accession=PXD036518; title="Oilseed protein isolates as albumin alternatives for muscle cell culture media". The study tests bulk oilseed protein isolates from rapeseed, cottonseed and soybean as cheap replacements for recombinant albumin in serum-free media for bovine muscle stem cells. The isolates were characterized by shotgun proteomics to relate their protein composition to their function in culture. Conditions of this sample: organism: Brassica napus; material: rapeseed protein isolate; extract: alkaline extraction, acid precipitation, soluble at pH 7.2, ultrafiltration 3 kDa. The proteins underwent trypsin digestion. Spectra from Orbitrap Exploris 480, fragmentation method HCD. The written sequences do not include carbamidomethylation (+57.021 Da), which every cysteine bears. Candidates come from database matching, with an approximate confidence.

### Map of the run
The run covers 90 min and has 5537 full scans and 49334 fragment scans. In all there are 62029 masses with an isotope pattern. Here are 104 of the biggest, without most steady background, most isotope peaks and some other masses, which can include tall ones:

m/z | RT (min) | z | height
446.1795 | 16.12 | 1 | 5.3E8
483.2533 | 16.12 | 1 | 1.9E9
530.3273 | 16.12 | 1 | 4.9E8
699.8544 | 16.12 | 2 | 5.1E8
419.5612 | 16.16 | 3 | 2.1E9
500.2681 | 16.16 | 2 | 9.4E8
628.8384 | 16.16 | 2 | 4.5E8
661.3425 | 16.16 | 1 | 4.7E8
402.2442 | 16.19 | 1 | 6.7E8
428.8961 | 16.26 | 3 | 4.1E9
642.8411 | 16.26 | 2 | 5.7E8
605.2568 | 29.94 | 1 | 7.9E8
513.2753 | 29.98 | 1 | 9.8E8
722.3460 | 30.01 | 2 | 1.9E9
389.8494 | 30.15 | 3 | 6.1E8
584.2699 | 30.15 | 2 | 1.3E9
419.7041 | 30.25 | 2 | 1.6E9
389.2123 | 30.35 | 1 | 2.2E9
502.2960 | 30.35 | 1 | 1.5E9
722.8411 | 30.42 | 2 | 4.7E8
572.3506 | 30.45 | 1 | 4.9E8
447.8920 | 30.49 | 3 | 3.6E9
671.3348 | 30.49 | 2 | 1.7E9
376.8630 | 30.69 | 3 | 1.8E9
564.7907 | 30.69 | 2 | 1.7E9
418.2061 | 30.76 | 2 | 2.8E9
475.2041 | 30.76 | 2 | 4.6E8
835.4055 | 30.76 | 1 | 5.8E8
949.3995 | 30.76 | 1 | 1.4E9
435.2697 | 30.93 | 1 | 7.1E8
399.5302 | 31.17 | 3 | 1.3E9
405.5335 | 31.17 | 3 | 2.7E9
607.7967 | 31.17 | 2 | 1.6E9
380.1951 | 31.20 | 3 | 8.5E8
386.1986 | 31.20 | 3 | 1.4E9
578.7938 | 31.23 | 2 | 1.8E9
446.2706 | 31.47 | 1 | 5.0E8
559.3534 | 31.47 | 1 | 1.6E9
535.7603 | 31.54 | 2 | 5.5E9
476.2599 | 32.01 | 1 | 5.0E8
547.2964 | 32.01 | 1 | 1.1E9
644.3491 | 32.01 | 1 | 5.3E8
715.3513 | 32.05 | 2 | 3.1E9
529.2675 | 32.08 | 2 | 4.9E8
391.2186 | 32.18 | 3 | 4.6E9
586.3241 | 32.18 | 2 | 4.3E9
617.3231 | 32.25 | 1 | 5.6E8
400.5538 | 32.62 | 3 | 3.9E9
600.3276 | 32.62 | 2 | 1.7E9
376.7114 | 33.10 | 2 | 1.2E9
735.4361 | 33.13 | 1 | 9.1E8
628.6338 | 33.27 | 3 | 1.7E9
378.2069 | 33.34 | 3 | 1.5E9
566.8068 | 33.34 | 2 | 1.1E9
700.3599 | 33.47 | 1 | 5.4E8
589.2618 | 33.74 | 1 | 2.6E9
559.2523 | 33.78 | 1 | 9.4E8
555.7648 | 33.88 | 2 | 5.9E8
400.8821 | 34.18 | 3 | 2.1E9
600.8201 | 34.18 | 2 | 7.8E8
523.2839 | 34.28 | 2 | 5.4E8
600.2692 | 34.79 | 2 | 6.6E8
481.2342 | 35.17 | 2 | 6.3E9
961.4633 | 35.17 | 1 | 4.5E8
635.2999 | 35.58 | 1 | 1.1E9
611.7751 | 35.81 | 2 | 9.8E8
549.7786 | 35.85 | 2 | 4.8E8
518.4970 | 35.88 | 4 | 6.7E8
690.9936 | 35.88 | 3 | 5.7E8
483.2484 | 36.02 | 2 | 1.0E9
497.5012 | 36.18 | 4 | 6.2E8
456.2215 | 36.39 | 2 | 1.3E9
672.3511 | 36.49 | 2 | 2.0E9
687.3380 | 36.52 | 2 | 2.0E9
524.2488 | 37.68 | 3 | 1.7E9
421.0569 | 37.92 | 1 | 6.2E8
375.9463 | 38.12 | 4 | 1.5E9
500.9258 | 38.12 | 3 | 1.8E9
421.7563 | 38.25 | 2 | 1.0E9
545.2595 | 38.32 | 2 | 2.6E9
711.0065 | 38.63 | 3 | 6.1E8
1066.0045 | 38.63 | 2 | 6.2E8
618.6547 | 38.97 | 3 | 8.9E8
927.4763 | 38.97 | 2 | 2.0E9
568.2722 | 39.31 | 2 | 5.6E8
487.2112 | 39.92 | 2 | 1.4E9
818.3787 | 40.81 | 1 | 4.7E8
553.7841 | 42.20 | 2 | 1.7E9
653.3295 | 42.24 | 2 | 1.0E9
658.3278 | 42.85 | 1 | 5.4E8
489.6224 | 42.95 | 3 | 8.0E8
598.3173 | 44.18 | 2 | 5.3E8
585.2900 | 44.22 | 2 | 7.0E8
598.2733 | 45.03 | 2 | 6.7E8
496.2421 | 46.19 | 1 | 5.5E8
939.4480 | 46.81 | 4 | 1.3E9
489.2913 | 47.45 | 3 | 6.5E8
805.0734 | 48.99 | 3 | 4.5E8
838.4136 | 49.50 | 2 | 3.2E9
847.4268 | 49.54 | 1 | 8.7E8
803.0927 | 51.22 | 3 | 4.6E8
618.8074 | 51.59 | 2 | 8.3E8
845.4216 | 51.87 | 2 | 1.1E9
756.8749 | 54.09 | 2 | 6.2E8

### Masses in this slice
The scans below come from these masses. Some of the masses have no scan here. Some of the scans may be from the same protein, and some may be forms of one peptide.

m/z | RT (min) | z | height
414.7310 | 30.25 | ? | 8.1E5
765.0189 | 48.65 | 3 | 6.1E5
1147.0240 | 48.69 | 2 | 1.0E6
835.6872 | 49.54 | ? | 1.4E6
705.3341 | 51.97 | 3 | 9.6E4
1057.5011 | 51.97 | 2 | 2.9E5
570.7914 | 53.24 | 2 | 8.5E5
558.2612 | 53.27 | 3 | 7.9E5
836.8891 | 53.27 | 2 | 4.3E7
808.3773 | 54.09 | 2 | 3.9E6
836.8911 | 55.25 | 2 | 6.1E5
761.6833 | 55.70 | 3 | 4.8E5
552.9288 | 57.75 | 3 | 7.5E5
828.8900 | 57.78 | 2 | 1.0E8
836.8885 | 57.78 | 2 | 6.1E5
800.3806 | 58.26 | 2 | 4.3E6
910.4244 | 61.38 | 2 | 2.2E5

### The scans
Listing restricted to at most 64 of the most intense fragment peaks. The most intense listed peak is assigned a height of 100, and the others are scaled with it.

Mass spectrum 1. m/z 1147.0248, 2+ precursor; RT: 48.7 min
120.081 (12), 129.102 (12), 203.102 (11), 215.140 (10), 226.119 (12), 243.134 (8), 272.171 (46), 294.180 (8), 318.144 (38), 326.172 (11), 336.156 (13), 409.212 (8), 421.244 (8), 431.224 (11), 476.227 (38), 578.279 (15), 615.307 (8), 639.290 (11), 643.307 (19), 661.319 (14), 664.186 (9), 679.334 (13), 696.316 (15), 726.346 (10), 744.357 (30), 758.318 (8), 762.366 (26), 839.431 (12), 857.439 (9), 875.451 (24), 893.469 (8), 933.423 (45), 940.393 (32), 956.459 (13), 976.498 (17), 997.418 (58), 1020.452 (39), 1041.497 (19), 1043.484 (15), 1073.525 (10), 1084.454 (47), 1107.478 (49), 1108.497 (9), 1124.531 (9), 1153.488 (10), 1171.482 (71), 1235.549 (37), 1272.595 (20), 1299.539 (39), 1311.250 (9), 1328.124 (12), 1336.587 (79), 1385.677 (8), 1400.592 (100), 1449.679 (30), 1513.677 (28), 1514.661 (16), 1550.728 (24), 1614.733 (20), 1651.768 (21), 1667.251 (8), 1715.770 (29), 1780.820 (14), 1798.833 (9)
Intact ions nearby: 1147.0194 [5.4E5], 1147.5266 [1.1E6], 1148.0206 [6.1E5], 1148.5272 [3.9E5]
ID: FSTLETTLTQSSGPM(+15.99)GYGM(+15.99)PR
ID confidence: secure, 99%
Source protein: Cruciferin CRU4 (CRU4, P33522)
Fragment annotation: 120.081 [F immonium], 203.102 [internal-TT], 215.140 [internal-TL], 243.134 [internal-LE], 272.171 [y2], 318.144 [b3-18], 336.156 [b3], 431.224 [b4-18], 476.227 [y4], 578.279 [b5], 639.290 [y5], 661.319 [b6-18], 679.334 [b6], 696.316 [y6], 762.366 [b7-18], 875.451 [b8-18], 893.469 [b8], 933.423 [y9-64], 940.393 [y8], 976.498 [b9-18], 997.418 [y9], 1020.452 [y10-64], 1084.454 [y10], 1153.488 [y11-18], 1171.482 [y11], 1235.549 [y12-64], 1299.539 [y12], 1336.587 [y13-64], 1400.592 [y13], 1449.679 [y14-64], 1513.677 [y14], 1550.728 [y15-64], 1614.733 [y15], 1651.768 [y16-64], 1715.770 [y16], 1780.820 [y17-64]

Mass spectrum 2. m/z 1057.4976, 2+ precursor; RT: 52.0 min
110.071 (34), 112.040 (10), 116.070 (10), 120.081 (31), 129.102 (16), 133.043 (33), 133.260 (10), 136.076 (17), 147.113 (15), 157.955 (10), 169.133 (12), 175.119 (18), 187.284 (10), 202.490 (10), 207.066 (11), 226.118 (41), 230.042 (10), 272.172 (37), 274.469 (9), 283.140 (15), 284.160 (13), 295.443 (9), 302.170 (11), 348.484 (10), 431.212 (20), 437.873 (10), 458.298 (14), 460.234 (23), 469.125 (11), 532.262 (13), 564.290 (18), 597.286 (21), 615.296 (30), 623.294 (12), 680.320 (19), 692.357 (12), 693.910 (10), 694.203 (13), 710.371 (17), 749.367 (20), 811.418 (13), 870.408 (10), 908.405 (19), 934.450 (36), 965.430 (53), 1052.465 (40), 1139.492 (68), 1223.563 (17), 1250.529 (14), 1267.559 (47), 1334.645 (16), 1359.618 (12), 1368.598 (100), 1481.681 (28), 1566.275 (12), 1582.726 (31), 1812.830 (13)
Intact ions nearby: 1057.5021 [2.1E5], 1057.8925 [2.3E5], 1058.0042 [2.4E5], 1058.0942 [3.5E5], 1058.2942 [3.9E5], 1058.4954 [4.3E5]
ID: STLETTLTQSSGPMGYGMPR
ID confidence: secure, 99%
Source protein: Cruciferin CRU4 (CRU4, P33522)
Fragment annotation: 136.076 [Y immonium], 175.119 [y1], 272.172 [y2], 284.160 [b3-18], 302.170 [b3], 431.212 [b4], 460.234 [y4], 532.262 [b5], 615.296 [b6-18], 623.294 [y5], 680.320 [y6], 908.405 [y8], 965.430 [y9], 1052.465 [y10], 1139.492 [y11], 1250.529 [y12-17], 1267.559 [y12], 1368.598 [y13], 1481.681 [y14], 1582.726 [y15], 1812.830 [y17]

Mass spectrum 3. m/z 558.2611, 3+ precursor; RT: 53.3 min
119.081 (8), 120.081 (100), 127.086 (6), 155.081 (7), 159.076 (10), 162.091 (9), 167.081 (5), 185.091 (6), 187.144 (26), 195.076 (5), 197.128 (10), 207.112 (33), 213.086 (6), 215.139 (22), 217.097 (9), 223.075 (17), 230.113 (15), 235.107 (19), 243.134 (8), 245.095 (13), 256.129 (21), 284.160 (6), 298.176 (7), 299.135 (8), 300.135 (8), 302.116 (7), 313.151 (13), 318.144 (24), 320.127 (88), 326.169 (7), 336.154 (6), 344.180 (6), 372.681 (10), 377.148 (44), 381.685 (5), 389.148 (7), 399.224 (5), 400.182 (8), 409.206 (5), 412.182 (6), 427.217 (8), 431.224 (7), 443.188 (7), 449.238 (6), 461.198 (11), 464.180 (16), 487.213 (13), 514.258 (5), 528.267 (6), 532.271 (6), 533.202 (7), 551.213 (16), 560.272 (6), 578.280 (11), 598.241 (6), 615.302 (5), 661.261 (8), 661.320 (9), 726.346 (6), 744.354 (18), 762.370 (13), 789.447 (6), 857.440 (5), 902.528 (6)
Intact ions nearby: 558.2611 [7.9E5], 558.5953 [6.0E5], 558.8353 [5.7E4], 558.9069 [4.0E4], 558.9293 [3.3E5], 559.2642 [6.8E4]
Compared with scan 1, this peptide measures about 620.27 Da lighter. Shared peaks include that scan's b3 and b5. Moved by the same mass: that scan's y8 to 320.127 (y3 here), y9 to 377.148 (y4 here), y10 to 464.180 (y5 here), y11 to 551.213 (y6 here).
ID: FSTLETTLTQSSGPM(+15.99)G
ID confidence: secure, 98%
Source protein: Cruciferin CRU4 (CRU4, P33522)
Fragment annotation: 120.081 [F immonium], 127.086 [internal-GP-28], 155.081 [internal-GP], 159.076 [y2-64], 187.144 [internal-TL-28], 197.128 [internal-TL-18], 207.112 [a2], 215.139 [internal-TL], 217.097 [b2-18], 223.075 [y2], 230.113 [internal-TQ], 235.107 [b2], 243.134 [internal-LE], 245.095 [internal-PM(+15.99)], 256.129 [y3-64], 302.116 [y3-18], 313.151 [y4-64], 318.144 [b3-18], 320.127 [y3], 326.169 [internal-TLE-18], 336.154 [b3], 344.180 [internal-TLE], 377.148 [y4], 389.148 [internal-SGPM(+15.99)], 400.182 [y5-64], 431.224 [b4-18], 449.238 [b4], 464.180 [y5], 487.213 [y6-64], 533.202 [y6-18], 551.213 [y6], 560.272 [b5-18], 578.280 [b5], 661.261 [y7-18], 661.320 [b6-18], 762.370 [b7-18]

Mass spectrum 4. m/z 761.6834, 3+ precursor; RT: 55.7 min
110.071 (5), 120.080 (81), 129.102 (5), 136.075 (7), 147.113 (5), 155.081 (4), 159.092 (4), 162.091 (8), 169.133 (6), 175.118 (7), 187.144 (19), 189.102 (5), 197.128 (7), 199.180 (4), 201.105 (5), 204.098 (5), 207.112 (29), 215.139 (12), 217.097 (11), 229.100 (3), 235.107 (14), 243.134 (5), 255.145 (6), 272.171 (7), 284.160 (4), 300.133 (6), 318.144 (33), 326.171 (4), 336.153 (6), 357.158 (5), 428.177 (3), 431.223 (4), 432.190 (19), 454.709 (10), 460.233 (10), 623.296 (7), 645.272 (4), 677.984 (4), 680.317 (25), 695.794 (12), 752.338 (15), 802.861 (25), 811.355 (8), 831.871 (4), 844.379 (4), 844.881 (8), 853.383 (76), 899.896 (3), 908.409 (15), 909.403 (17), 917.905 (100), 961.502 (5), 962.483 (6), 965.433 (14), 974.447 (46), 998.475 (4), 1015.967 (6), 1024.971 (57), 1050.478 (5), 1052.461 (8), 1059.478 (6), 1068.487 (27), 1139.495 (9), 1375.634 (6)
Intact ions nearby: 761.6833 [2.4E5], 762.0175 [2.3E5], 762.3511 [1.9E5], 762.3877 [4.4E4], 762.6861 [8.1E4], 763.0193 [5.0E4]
ID: not identified

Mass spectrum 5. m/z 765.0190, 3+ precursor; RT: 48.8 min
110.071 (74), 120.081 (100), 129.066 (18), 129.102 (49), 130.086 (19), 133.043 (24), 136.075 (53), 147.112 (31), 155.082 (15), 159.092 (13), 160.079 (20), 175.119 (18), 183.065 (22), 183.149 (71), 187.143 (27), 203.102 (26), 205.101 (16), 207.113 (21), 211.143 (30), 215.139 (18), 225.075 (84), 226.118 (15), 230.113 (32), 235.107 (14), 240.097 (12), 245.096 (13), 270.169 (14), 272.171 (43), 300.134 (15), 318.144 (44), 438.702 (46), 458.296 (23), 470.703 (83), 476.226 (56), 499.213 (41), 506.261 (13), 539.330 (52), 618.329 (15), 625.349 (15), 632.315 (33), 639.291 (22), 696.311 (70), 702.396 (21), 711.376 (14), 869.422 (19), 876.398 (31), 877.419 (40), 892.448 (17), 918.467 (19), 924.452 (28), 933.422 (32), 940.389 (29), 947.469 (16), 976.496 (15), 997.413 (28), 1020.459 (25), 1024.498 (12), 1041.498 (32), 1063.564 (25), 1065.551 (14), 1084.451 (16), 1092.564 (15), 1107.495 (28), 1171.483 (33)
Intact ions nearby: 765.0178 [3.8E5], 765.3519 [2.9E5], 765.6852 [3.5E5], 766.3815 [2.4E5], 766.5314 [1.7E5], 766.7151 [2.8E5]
The same neutral mass as scan 1, in a different charge state and at about the same time. The peaks in common include that scan's y2, y4, y5, y6, y8, y9, y10 and y11.
ID: FSTLETTLTQSSGPM(+15.99)GYGM(+15.99)PR
ID confidence: secure, 99%
Source protein: Cruciferin CRU4 (CRU4, P33522)
Fragment annotation: 120.081 [F immonium], 136.075 [Y immonium], 175.119 [y1], 207.113 [a2], 235.107 [b2], 272.171 [y2], 318.144 [b3-18], 438.702 [y8-64^2+], 470.703 [y8^2+], 476.226 [y4], 499.213 [y9^2+], 632.315 [y6-64], 639.291 [y5], 696.311 [y6], 876.398 [y8-64], 933.422 [y9-64], 940.389 [y8], 976.496 [b9-18], 997.413 [y9], 1020.459 [y10-64], 1084.451 [y10], 1171.483 [y11]

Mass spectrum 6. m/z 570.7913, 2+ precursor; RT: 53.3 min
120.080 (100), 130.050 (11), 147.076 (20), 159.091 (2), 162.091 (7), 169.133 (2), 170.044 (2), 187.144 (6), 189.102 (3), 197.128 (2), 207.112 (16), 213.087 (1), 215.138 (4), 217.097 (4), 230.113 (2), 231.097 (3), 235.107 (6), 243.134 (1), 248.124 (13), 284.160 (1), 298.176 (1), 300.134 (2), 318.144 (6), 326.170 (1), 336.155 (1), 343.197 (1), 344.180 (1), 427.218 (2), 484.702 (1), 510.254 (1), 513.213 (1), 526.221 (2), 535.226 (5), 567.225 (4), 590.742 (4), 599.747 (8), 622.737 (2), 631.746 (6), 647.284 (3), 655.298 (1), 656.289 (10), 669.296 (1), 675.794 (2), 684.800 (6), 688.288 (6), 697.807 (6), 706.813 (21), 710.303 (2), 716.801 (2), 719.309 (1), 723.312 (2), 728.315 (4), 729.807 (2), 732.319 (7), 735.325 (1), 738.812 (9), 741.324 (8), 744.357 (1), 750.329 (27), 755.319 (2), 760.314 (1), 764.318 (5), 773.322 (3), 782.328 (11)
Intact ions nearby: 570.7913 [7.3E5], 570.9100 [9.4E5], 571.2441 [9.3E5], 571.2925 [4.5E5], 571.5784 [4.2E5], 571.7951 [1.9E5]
Against scan 1, this peptide measures about 1152.47 Da lighter. Recurring here: scan 1's b3. Shifted by that mass: that scan's y12 to 147.076 (y1 here), y13 to 248.124 (y2 here).
ID: FSTLETTLTQ
ID confidence: uncertain, 55%
Source protein: Cruciferin CRU4 (CRU4, P33522), if the peptide is right
Fragment annotation: 120.080 [F immonium], 130.050 [y1-17], 147.076 [y1], 187.144 [internal-TL-28], 197.128 [internal-TL-18], 207.112 [a2], 215.138 [internal-TL], 217.097 [b2-18], 230.113 [y2-18], 231.097 [y2-17], 235.107 [b2], 243.134 [internal-LE], 248.124 [y2], 318.144 [b3-18], 336.155 [b3], 343.197 [y3-18], 344.180 [y3-17]

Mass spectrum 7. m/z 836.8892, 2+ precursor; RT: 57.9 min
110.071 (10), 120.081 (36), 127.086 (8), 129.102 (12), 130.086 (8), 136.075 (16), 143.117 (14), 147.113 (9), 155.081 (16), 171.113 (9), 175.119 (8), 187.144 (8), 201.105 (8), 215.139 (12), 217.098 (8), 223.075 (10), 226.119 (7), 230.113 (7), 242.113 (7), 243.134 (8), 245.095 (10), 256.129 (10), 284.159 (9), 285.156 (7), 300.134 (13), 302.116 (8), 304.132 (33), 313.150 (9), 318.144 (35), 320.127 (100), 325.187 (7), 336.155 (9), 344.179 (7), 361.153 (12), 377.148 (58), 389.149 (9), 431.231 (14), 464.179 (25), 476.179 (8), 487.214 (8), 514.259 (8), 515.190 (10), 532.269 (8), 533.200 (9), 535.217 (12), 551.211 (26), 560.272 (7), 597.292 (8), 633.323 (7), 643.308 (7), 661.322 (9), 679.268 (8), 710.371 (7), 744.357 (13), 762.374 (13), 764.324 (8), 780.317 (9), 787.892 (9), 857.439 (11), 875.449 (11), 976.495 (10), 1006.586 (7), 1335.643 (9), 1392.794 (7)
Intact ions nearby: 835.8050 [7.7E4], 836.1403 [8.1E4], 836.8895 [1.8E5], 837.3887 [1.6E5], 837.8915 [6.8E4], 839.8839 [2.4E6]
Same neutral mass as scan 3, in a different charge state, but 5 min later. Recurring here: that scan's b3, y2, y3, y4, y5 and y6.
ID: FSTLETTLTQSSGPM(+15.99)G
ID confidence: secure, 98%
Source protein: Cruciferin CRU4 (CRU4, P33522)
Fragment annotation: 120.081 [F immonium], 127.086 [internal-GP-28], 155.081 [internal-GP], 187.144 [internal-TL-28], 215.139 [internal-TL], 217.098 [b2-18], 223.075 [y2], 230.113 [internal-TQ], 242.113 [internal-SGP], 243.134 [internal-LE], 245.095 [internal-PM(+15.99)], 256.129 [y3-64], 302.116 [y3-18], 313.150 [y4-64], 318.144 [b3-18], 320.127 [y3], 336.155 [b3], 344.179 [internal-TLE], 377.148 [y4], 389.149 [internal-SGPM(+15.99)], 431.231 [b4-18], 464.179 [y5], 487.214 [y6-64], 533.200 [y6-18], 551.211 [y6], 560.272 [b5-18], 661.322 [b6-18], 679.268 [y7], 780.317 [y8], 875.449 [b8-18], 976.495 [b9-18], 1335.643 [b13-18]

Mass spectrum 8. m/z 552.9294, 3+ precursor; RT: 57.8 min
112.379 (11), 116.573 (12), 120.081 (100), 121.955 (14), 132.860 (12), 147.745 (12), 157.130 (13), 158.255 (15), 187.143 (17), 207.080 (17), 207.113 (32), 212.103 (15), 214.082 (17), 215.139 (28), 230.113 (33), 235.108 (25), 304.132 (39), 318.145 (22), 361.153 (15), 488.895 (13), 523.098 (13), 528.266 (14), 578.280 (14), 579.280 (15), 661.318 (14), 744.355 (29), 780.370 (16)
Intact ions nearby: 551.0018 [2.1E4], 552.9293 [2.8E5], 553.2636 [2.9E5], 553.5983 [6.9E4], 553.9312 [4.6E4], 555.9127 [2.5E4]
Against scan 3, this peptide measures about 16.00 Da lighter. The peaks in common include that scan's b2 and b5. Shifted by that mass: scan 3's y2 to 207.080, y3 to 304.132, y4 to 361.153.
ID: FSTLETTLTQSSGPMG
ID confidence: probable, 90%
Source protein: Cruciferin CRU4 (CRU4, P33522)
Fragment annotation: 120.081 [F immonium], 187.143 [internal-TL-28], 207.080 [y2], 207.113 [a2], 212.103 [internal-TQ-18], 215.139 [internal-TL], 230.113 [internal-TQ], 235.108 [b2], 304.132 [y3], 318.145 [b3-18], 361.153 [y4], 578.280 [b5], 661.318 [b6-18], 780.370 [b7]

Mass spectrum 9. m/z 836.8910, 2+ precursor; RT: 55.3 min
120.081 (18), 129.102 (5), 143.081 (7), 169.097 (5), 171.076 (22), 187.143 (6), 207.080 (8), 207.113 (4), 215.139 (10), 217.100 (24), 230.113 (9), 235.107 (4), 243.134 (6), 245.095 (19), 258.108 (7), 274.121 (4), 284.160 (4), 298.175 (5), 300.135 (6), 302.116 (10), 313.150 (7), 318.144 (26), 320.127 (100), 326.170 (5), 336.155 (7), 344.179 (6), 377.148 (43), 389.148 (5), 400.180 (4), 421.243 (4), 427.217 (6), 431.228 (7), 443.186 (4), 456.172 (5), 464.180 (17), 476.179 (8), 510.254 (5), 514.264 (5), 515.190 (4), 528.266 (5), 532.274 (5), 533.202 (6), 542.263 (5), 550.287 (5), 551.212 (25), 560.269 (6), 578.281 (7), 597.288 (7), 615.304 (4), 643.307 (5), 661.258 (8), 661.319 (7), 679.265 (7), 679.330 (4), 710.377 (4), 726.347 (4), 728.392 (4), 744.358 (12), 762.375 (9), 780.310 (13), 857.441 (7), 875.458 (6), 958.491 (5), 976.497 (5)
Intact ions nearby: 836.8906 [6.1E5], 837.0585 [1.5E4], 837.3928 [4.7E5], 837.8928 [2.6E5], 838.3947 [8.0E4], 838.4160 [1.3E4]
Same precursor as scan 7, but 3 min earlier. Shared peaks include that scan's b3, y3, y4, y5, y6, y7 and y8.
ID: FSTLETTLTQSSGPM(+15.99)G
ID confidence: favoured, 65%
Other candidates: FSTLETTLTQSSGP(+15.99)MG (outside chance, 30%)
Source protein: Cruciferin CRU4 (CRU4, P33522)
Fragment annotation, taking the likeliest candidate: 120.081 [F immonium], 187.143 [internal-TL-28], 207.113 [a2], 215.139 [internal-TL], 217.100 [b2-18], 230.113 [internal-TQ], 235.107 [b2], 243.134 [internal-LE], 245.095 [internal-PM(+15.99)], 302.116 [y3-18], 313.150 [y4-64], 318.144 [b3-18], 320.127 [y3], 326.170 [internal-TLE-18], 336.155 [b3], 344.179 [internal-TLE], 377.148 [y4], 389.148 [internal-SGPM(+15.99)], 400.180 [y5-64], 431.228 [b4-18], 464.180 [y5], 533.202 [y6-18], 550.287 [a5], 551.212 [y6], 560.269 [b5-18], 578.281 [b5], 661.258 [y7-18], 661.319 [b6-18], 679.265 [y7], 679.330 [b6], 780.310 [y8], 875.458 [b8-18], 976.497 [b9-18]

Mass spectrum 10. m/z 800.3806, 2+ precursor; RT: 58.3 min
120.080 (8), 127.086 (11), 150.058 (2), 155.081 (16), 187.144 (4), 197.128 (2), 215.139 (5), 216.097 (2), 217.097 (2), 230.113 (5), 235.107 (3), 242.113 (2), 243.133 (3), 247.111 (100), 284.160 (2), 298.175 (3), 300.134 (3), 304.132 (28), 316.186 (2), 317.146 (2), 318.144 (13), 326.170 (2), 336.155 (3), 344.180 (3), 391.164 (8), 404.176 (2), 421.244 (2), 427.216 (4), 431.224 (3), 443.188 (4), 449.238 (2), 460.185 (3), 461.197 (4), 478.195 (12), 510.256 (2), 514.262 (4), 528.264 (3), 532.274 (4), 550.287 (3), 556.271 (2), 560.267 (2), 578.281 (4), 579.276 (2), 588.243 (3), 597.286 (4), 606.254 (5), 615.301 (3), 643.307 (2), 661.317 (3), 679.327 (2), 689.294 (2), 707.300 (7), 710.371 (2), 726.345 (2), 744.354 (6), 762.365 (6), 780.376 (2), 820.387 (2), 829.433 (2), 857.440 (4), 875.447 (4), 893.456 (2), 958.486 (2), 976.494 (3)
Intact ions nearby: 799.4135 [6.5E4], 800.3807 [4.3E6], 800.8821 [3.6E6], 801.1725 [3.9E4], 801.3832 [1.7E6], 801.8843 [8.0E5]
Relative to scan 8, the neutral mass is about 57.02 Da lighter. Recurring here: scan 8's b2, b5 and b7. Moved by the same mass: that scan's y2 to 150.058 (y1 here), y3 to 247.111 (y2 here), y4 to 304.132 (y3 here).
ID: FSTLETTLTQSSGPM
ID confidence: secure, 99%
Source protein: Cruciferin CRU4 (CRU4, P33522)
Fragment annotation: 120.080 [F immonium], 127.086 [internal-GP-28], 150.058 [y1], 155.081 [internal-GP], 187.144 [internal-TL-28], 197.128 [internal-TL-18], 215.139 [internal-TL], 216.097 [internal-QS], 217.097 [b2-18], 230.113 [internal-TQ], 235.107 [b2], 242.113 [internal-SGP], 243.133 [internal-LE], 247.111 [y2], 298.175 [internal-TTL-18], 304.132 [y3], 316.186 [internal-TTL], 317.146 [internal-TQS], 318.144 [b3-18], 326.170 [internal-TLE-18], 336.155 [b3], 344.180 [internal-TLE], 391.164 [y4], 404.176 [internal-TQSS], 421.244 [a4], 431.224 [b4-18], 449.238 [b4], 460.185 [y5-18], 478.195 [y5], 550.287 [a5], 560.267 [b5-18], 578.281 [b5], 588.243 [y6-18], 606.254 [y6], 661.317 [b6-18], 679.327 [b6], 689.294 [y7-18], 707.300 [y7], 762.365 [b7-18], 780.376 [b7], 820.387 [y8], 875.447 [b8-18], 893.456 [b8], 976.494 [b9-18]

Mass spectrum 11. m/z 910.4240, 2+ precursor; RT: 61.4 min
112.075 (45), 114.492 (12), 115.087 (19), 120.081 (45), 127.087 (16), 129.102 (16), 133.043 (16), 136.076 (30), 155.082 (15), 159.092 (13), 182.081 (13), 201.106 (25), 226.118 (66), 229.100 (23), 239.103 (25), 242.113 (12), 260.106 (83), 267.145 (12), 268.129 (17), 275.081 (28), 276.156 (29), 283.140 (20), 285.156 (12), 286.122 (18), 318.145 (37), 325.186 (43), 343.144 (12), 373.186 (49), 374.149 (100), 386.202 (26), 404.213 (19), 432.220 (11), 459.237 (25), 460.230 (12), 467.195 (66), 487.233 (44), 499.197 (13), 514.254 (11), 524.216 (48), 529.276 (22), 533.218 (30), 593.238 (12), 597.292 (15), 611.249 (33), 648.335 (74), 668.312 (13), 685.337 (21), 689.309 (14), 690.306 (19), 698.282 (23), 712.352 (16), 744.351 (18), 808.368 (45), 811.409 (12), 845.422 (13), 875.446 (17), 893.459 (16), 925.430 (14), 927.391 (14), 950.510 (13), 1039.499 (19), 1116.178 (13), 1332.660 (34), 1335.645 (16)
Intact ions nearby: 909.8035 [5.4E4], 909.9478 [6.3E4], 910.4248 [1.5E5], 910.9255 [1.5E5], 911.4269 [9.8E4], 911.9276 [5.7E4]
Relative to scan 10, the neutral mass is about 220.09 Da heavier. Shared peaks include scan 10's b8. Moved by the same mass: that scan's y2 to 467.195 (y4 here), y3 to 524.216 (y5 here), y4 to 611.249 (y6 here), y5 to 698.282 (y7 here), y7 to 927.391 (y9 here).
ID: FSTLETTLTQSSGPMGY
ID confidence: probable, 90%
Source protein: Cruciferin CRU4 (CRU4, P33522)
Fragment annotation: 120.081 [F immonium], 136.076 [Y immonium], 182.081 [y1], 239.103 [y2], 242.113 [internal-SGP], 286.122 [internal-GPM], 318.145 [b3-18], 343.144 [internal-GPMG], 467.195 [y4], 524.216 [y5], 593.238 [y6-18], 611.249 [y6], 698.282 [y7], 875.446 [b8-18], 893.459 [b8], 927.391 [y9], 1335.645 [b13-18]

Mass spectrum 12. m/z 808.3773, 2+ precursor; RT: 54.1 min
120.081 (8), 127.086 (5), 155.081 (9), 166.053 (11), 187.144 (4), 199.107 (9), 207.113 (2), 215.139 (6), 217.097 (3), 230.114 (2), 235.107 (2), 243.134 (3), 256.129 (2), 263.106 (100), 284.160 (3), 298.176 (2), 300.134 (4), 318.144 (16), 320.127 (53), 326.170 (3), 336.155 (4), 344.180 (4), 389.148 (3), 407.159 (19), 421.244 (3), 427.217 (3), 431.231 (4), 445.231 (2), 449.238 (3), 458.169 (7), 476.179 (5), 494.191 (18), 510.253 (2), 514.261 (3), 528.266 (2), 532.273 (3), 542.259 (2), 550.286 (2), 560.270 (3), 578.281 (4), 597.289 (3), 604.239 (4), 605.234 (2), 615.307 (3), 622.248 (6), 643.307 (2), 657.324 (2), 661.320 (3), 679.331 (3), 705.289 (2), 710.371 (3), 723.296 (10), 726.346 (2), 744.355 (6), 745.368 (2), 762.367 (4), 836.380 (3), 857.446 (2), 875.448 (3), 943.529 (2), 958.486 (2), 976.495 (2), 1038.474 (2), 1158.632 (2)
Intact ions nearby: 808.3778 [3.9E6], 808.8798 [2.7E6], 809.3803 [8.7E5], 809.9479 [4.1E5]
Relative to scan 10, the neutral mass is about 15.99 Da heavier. Shared peaks include scan 10's b2, b3, b4, b5 and b6. Shifted by that mass: scan 10's y1 to 166.053, y2 to 263.106, y3 to 320.127, y4 to 407.159, y5 to 494.191.
ID: FSTLETTLTQSSGPM(+15.99)
ID confidence: secure, 99%
Source protein: Cruciferin CRU4 (CRU4, P33522)
Fragment annotation: 120.081 [F immonium], 127.086 [internal-GP-28], 155.081 [internal-GP], 166.053 [y1], 187.144 [internal-TL-28], 199.107 [y2-64], 207.113 [a2], 215.139 [internal-TL], 217.097 [b2-18], 230.114 [internal-TQ], 235.107 [b2], 243.134 [internal-LE], 256.129 [y3-64], 263.106 [y2], 318.144 [b3-18], 320.127 [y3], 326.170 [internal-TLE-18], 336.155 [b3], 344.180 [internal-TLE], 389.148 [y4-18], 407.159 [y4], 421.244 [a4], 431.231 [b4-18], 445.231 [internal-TLET], 449.238 [b4], 476.179 [y5-18], 494.191 [y5], 550.286 [a5], 560.270 [b5-18], 578.281 [b5], 604.239 [y6-18], 622.248 [y6], 661.320 [b6-18], 679.331 [b6], 705.289 [y7-18], 723.296 [y7], 762.367 [b7-18], 836.380 [y8], 875.448 [b8-18], 976.495 [b9-18], 1038.474 [y10]

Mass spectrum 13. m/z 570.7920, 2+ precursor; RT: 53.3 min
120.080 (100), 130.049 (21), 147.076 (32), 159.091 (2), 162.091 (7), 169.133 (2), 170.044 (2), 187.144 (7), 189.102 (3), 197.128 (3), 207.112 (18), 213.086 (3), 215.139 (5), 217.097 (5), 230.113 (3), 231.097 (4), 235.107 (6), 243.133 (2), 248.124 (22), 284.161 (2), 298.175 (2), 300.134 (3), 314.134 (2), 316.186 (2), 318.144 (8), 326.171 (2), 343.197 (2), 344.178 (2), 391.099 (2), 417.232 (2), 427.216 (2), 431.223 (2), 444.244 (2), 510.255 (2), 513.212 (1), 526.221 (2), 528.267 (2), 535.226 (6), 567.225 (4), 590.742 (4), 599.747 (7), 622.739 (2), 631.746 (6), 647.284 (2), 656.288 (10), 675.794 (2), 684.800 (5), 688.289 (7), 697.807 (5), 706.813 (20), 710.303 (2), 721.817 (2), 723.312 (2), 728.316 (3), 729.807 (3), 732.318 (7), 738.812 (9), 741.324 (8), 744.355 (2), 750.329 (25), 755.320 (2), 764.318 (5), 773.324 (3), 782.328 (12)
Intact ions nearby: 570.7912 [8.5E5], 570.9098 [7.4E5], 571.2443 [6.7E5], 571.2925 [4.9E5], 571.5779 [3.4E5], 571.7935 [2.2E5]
ID: FSTLETTLTQ
ID confidence: uncertain, 45%
Source protein: Cruciferin CRU4 (CRU4, P33522), if the peptide is right
Fragment annotation: 120.080 [F immonium], 130.049 [y1-17], 147.076 [y1], 187.144 [internal-TL-28], 197.128 [internal-TL-18], 207.112 [a2], 215.139 [internal-TL], 217.097 [b2-18], 230.113 [y2-18], 231.097 [y2-17], 235.107 [b2], 243.133 [internal-LE], 248.124 [y2], 298.175 [internal-TTL-18], 316.186 [internal-TTL], 318.144 [b3-18], 343.197 [y3-18], 344.178 [y3-17], 417.232 [internal-TTLT], 431.223 [b4-18], 444.244 [y4-18]

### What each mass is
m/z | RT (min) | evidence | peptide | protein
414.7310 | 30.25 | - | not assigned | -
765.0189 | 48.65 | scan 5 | FSTLETTLTQSSGPM(+15.99)GYGM(+15.99)PR | CRU4
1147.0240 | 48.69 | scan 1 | FSTLETTLTQSSGPM(+15.99)GYGM(+15.99)PR | CRU4
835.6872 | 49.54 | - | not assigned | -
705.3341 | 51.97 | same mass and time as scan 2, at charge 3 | STLETTLTQSSGPMGYGMPR | CRU4
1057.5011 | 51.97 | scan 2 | STLETTLTQSSGPMGYGMPR | CRU4
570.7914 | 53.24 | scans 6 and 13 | FSTLETTLTQ (uncertain) | CRU4, if the peptide is right
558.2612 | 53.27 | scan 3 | FSTLETTLTQSSGPM(+15.99)G | CRU4
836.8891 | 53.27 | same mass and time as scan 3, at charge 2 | FSTLETTLTQSSGPM(+15.99)G | CRU4
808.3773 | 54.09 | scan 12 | FSTLETTLTQSSGPM(+15.99) | CRU4
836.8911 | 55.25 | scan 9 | FSTLETTLTQSSGPM(+15.99)G (site uncertain) | CRU4
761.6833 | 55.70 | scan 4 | not assigned | -
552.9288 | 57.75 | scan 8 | FSTLETTLTQSSGPMG | CRU4
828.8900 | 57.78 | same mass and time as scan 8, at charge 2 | FSTLETTLTQSSGPMG | CRU4
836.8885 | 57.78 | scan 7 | FSTLETTLTQSSGPM(+15.99)G | CRU4
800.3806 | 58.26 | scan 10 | FSTLETTLTQSSGPM | CRU4
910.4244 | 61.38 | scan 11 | FSTLETTLTQSSGPMGY | CRU4

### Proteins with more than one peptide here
- Scans 1, 2, 3, 5, 7, 8, 9, 10, 11 and 12: 5 peptides of Cruciferin CRU4 (CRU4, P33522). These scans cover residues 442-462 of its 465 residues. Scans 6 and 13 may belong here too.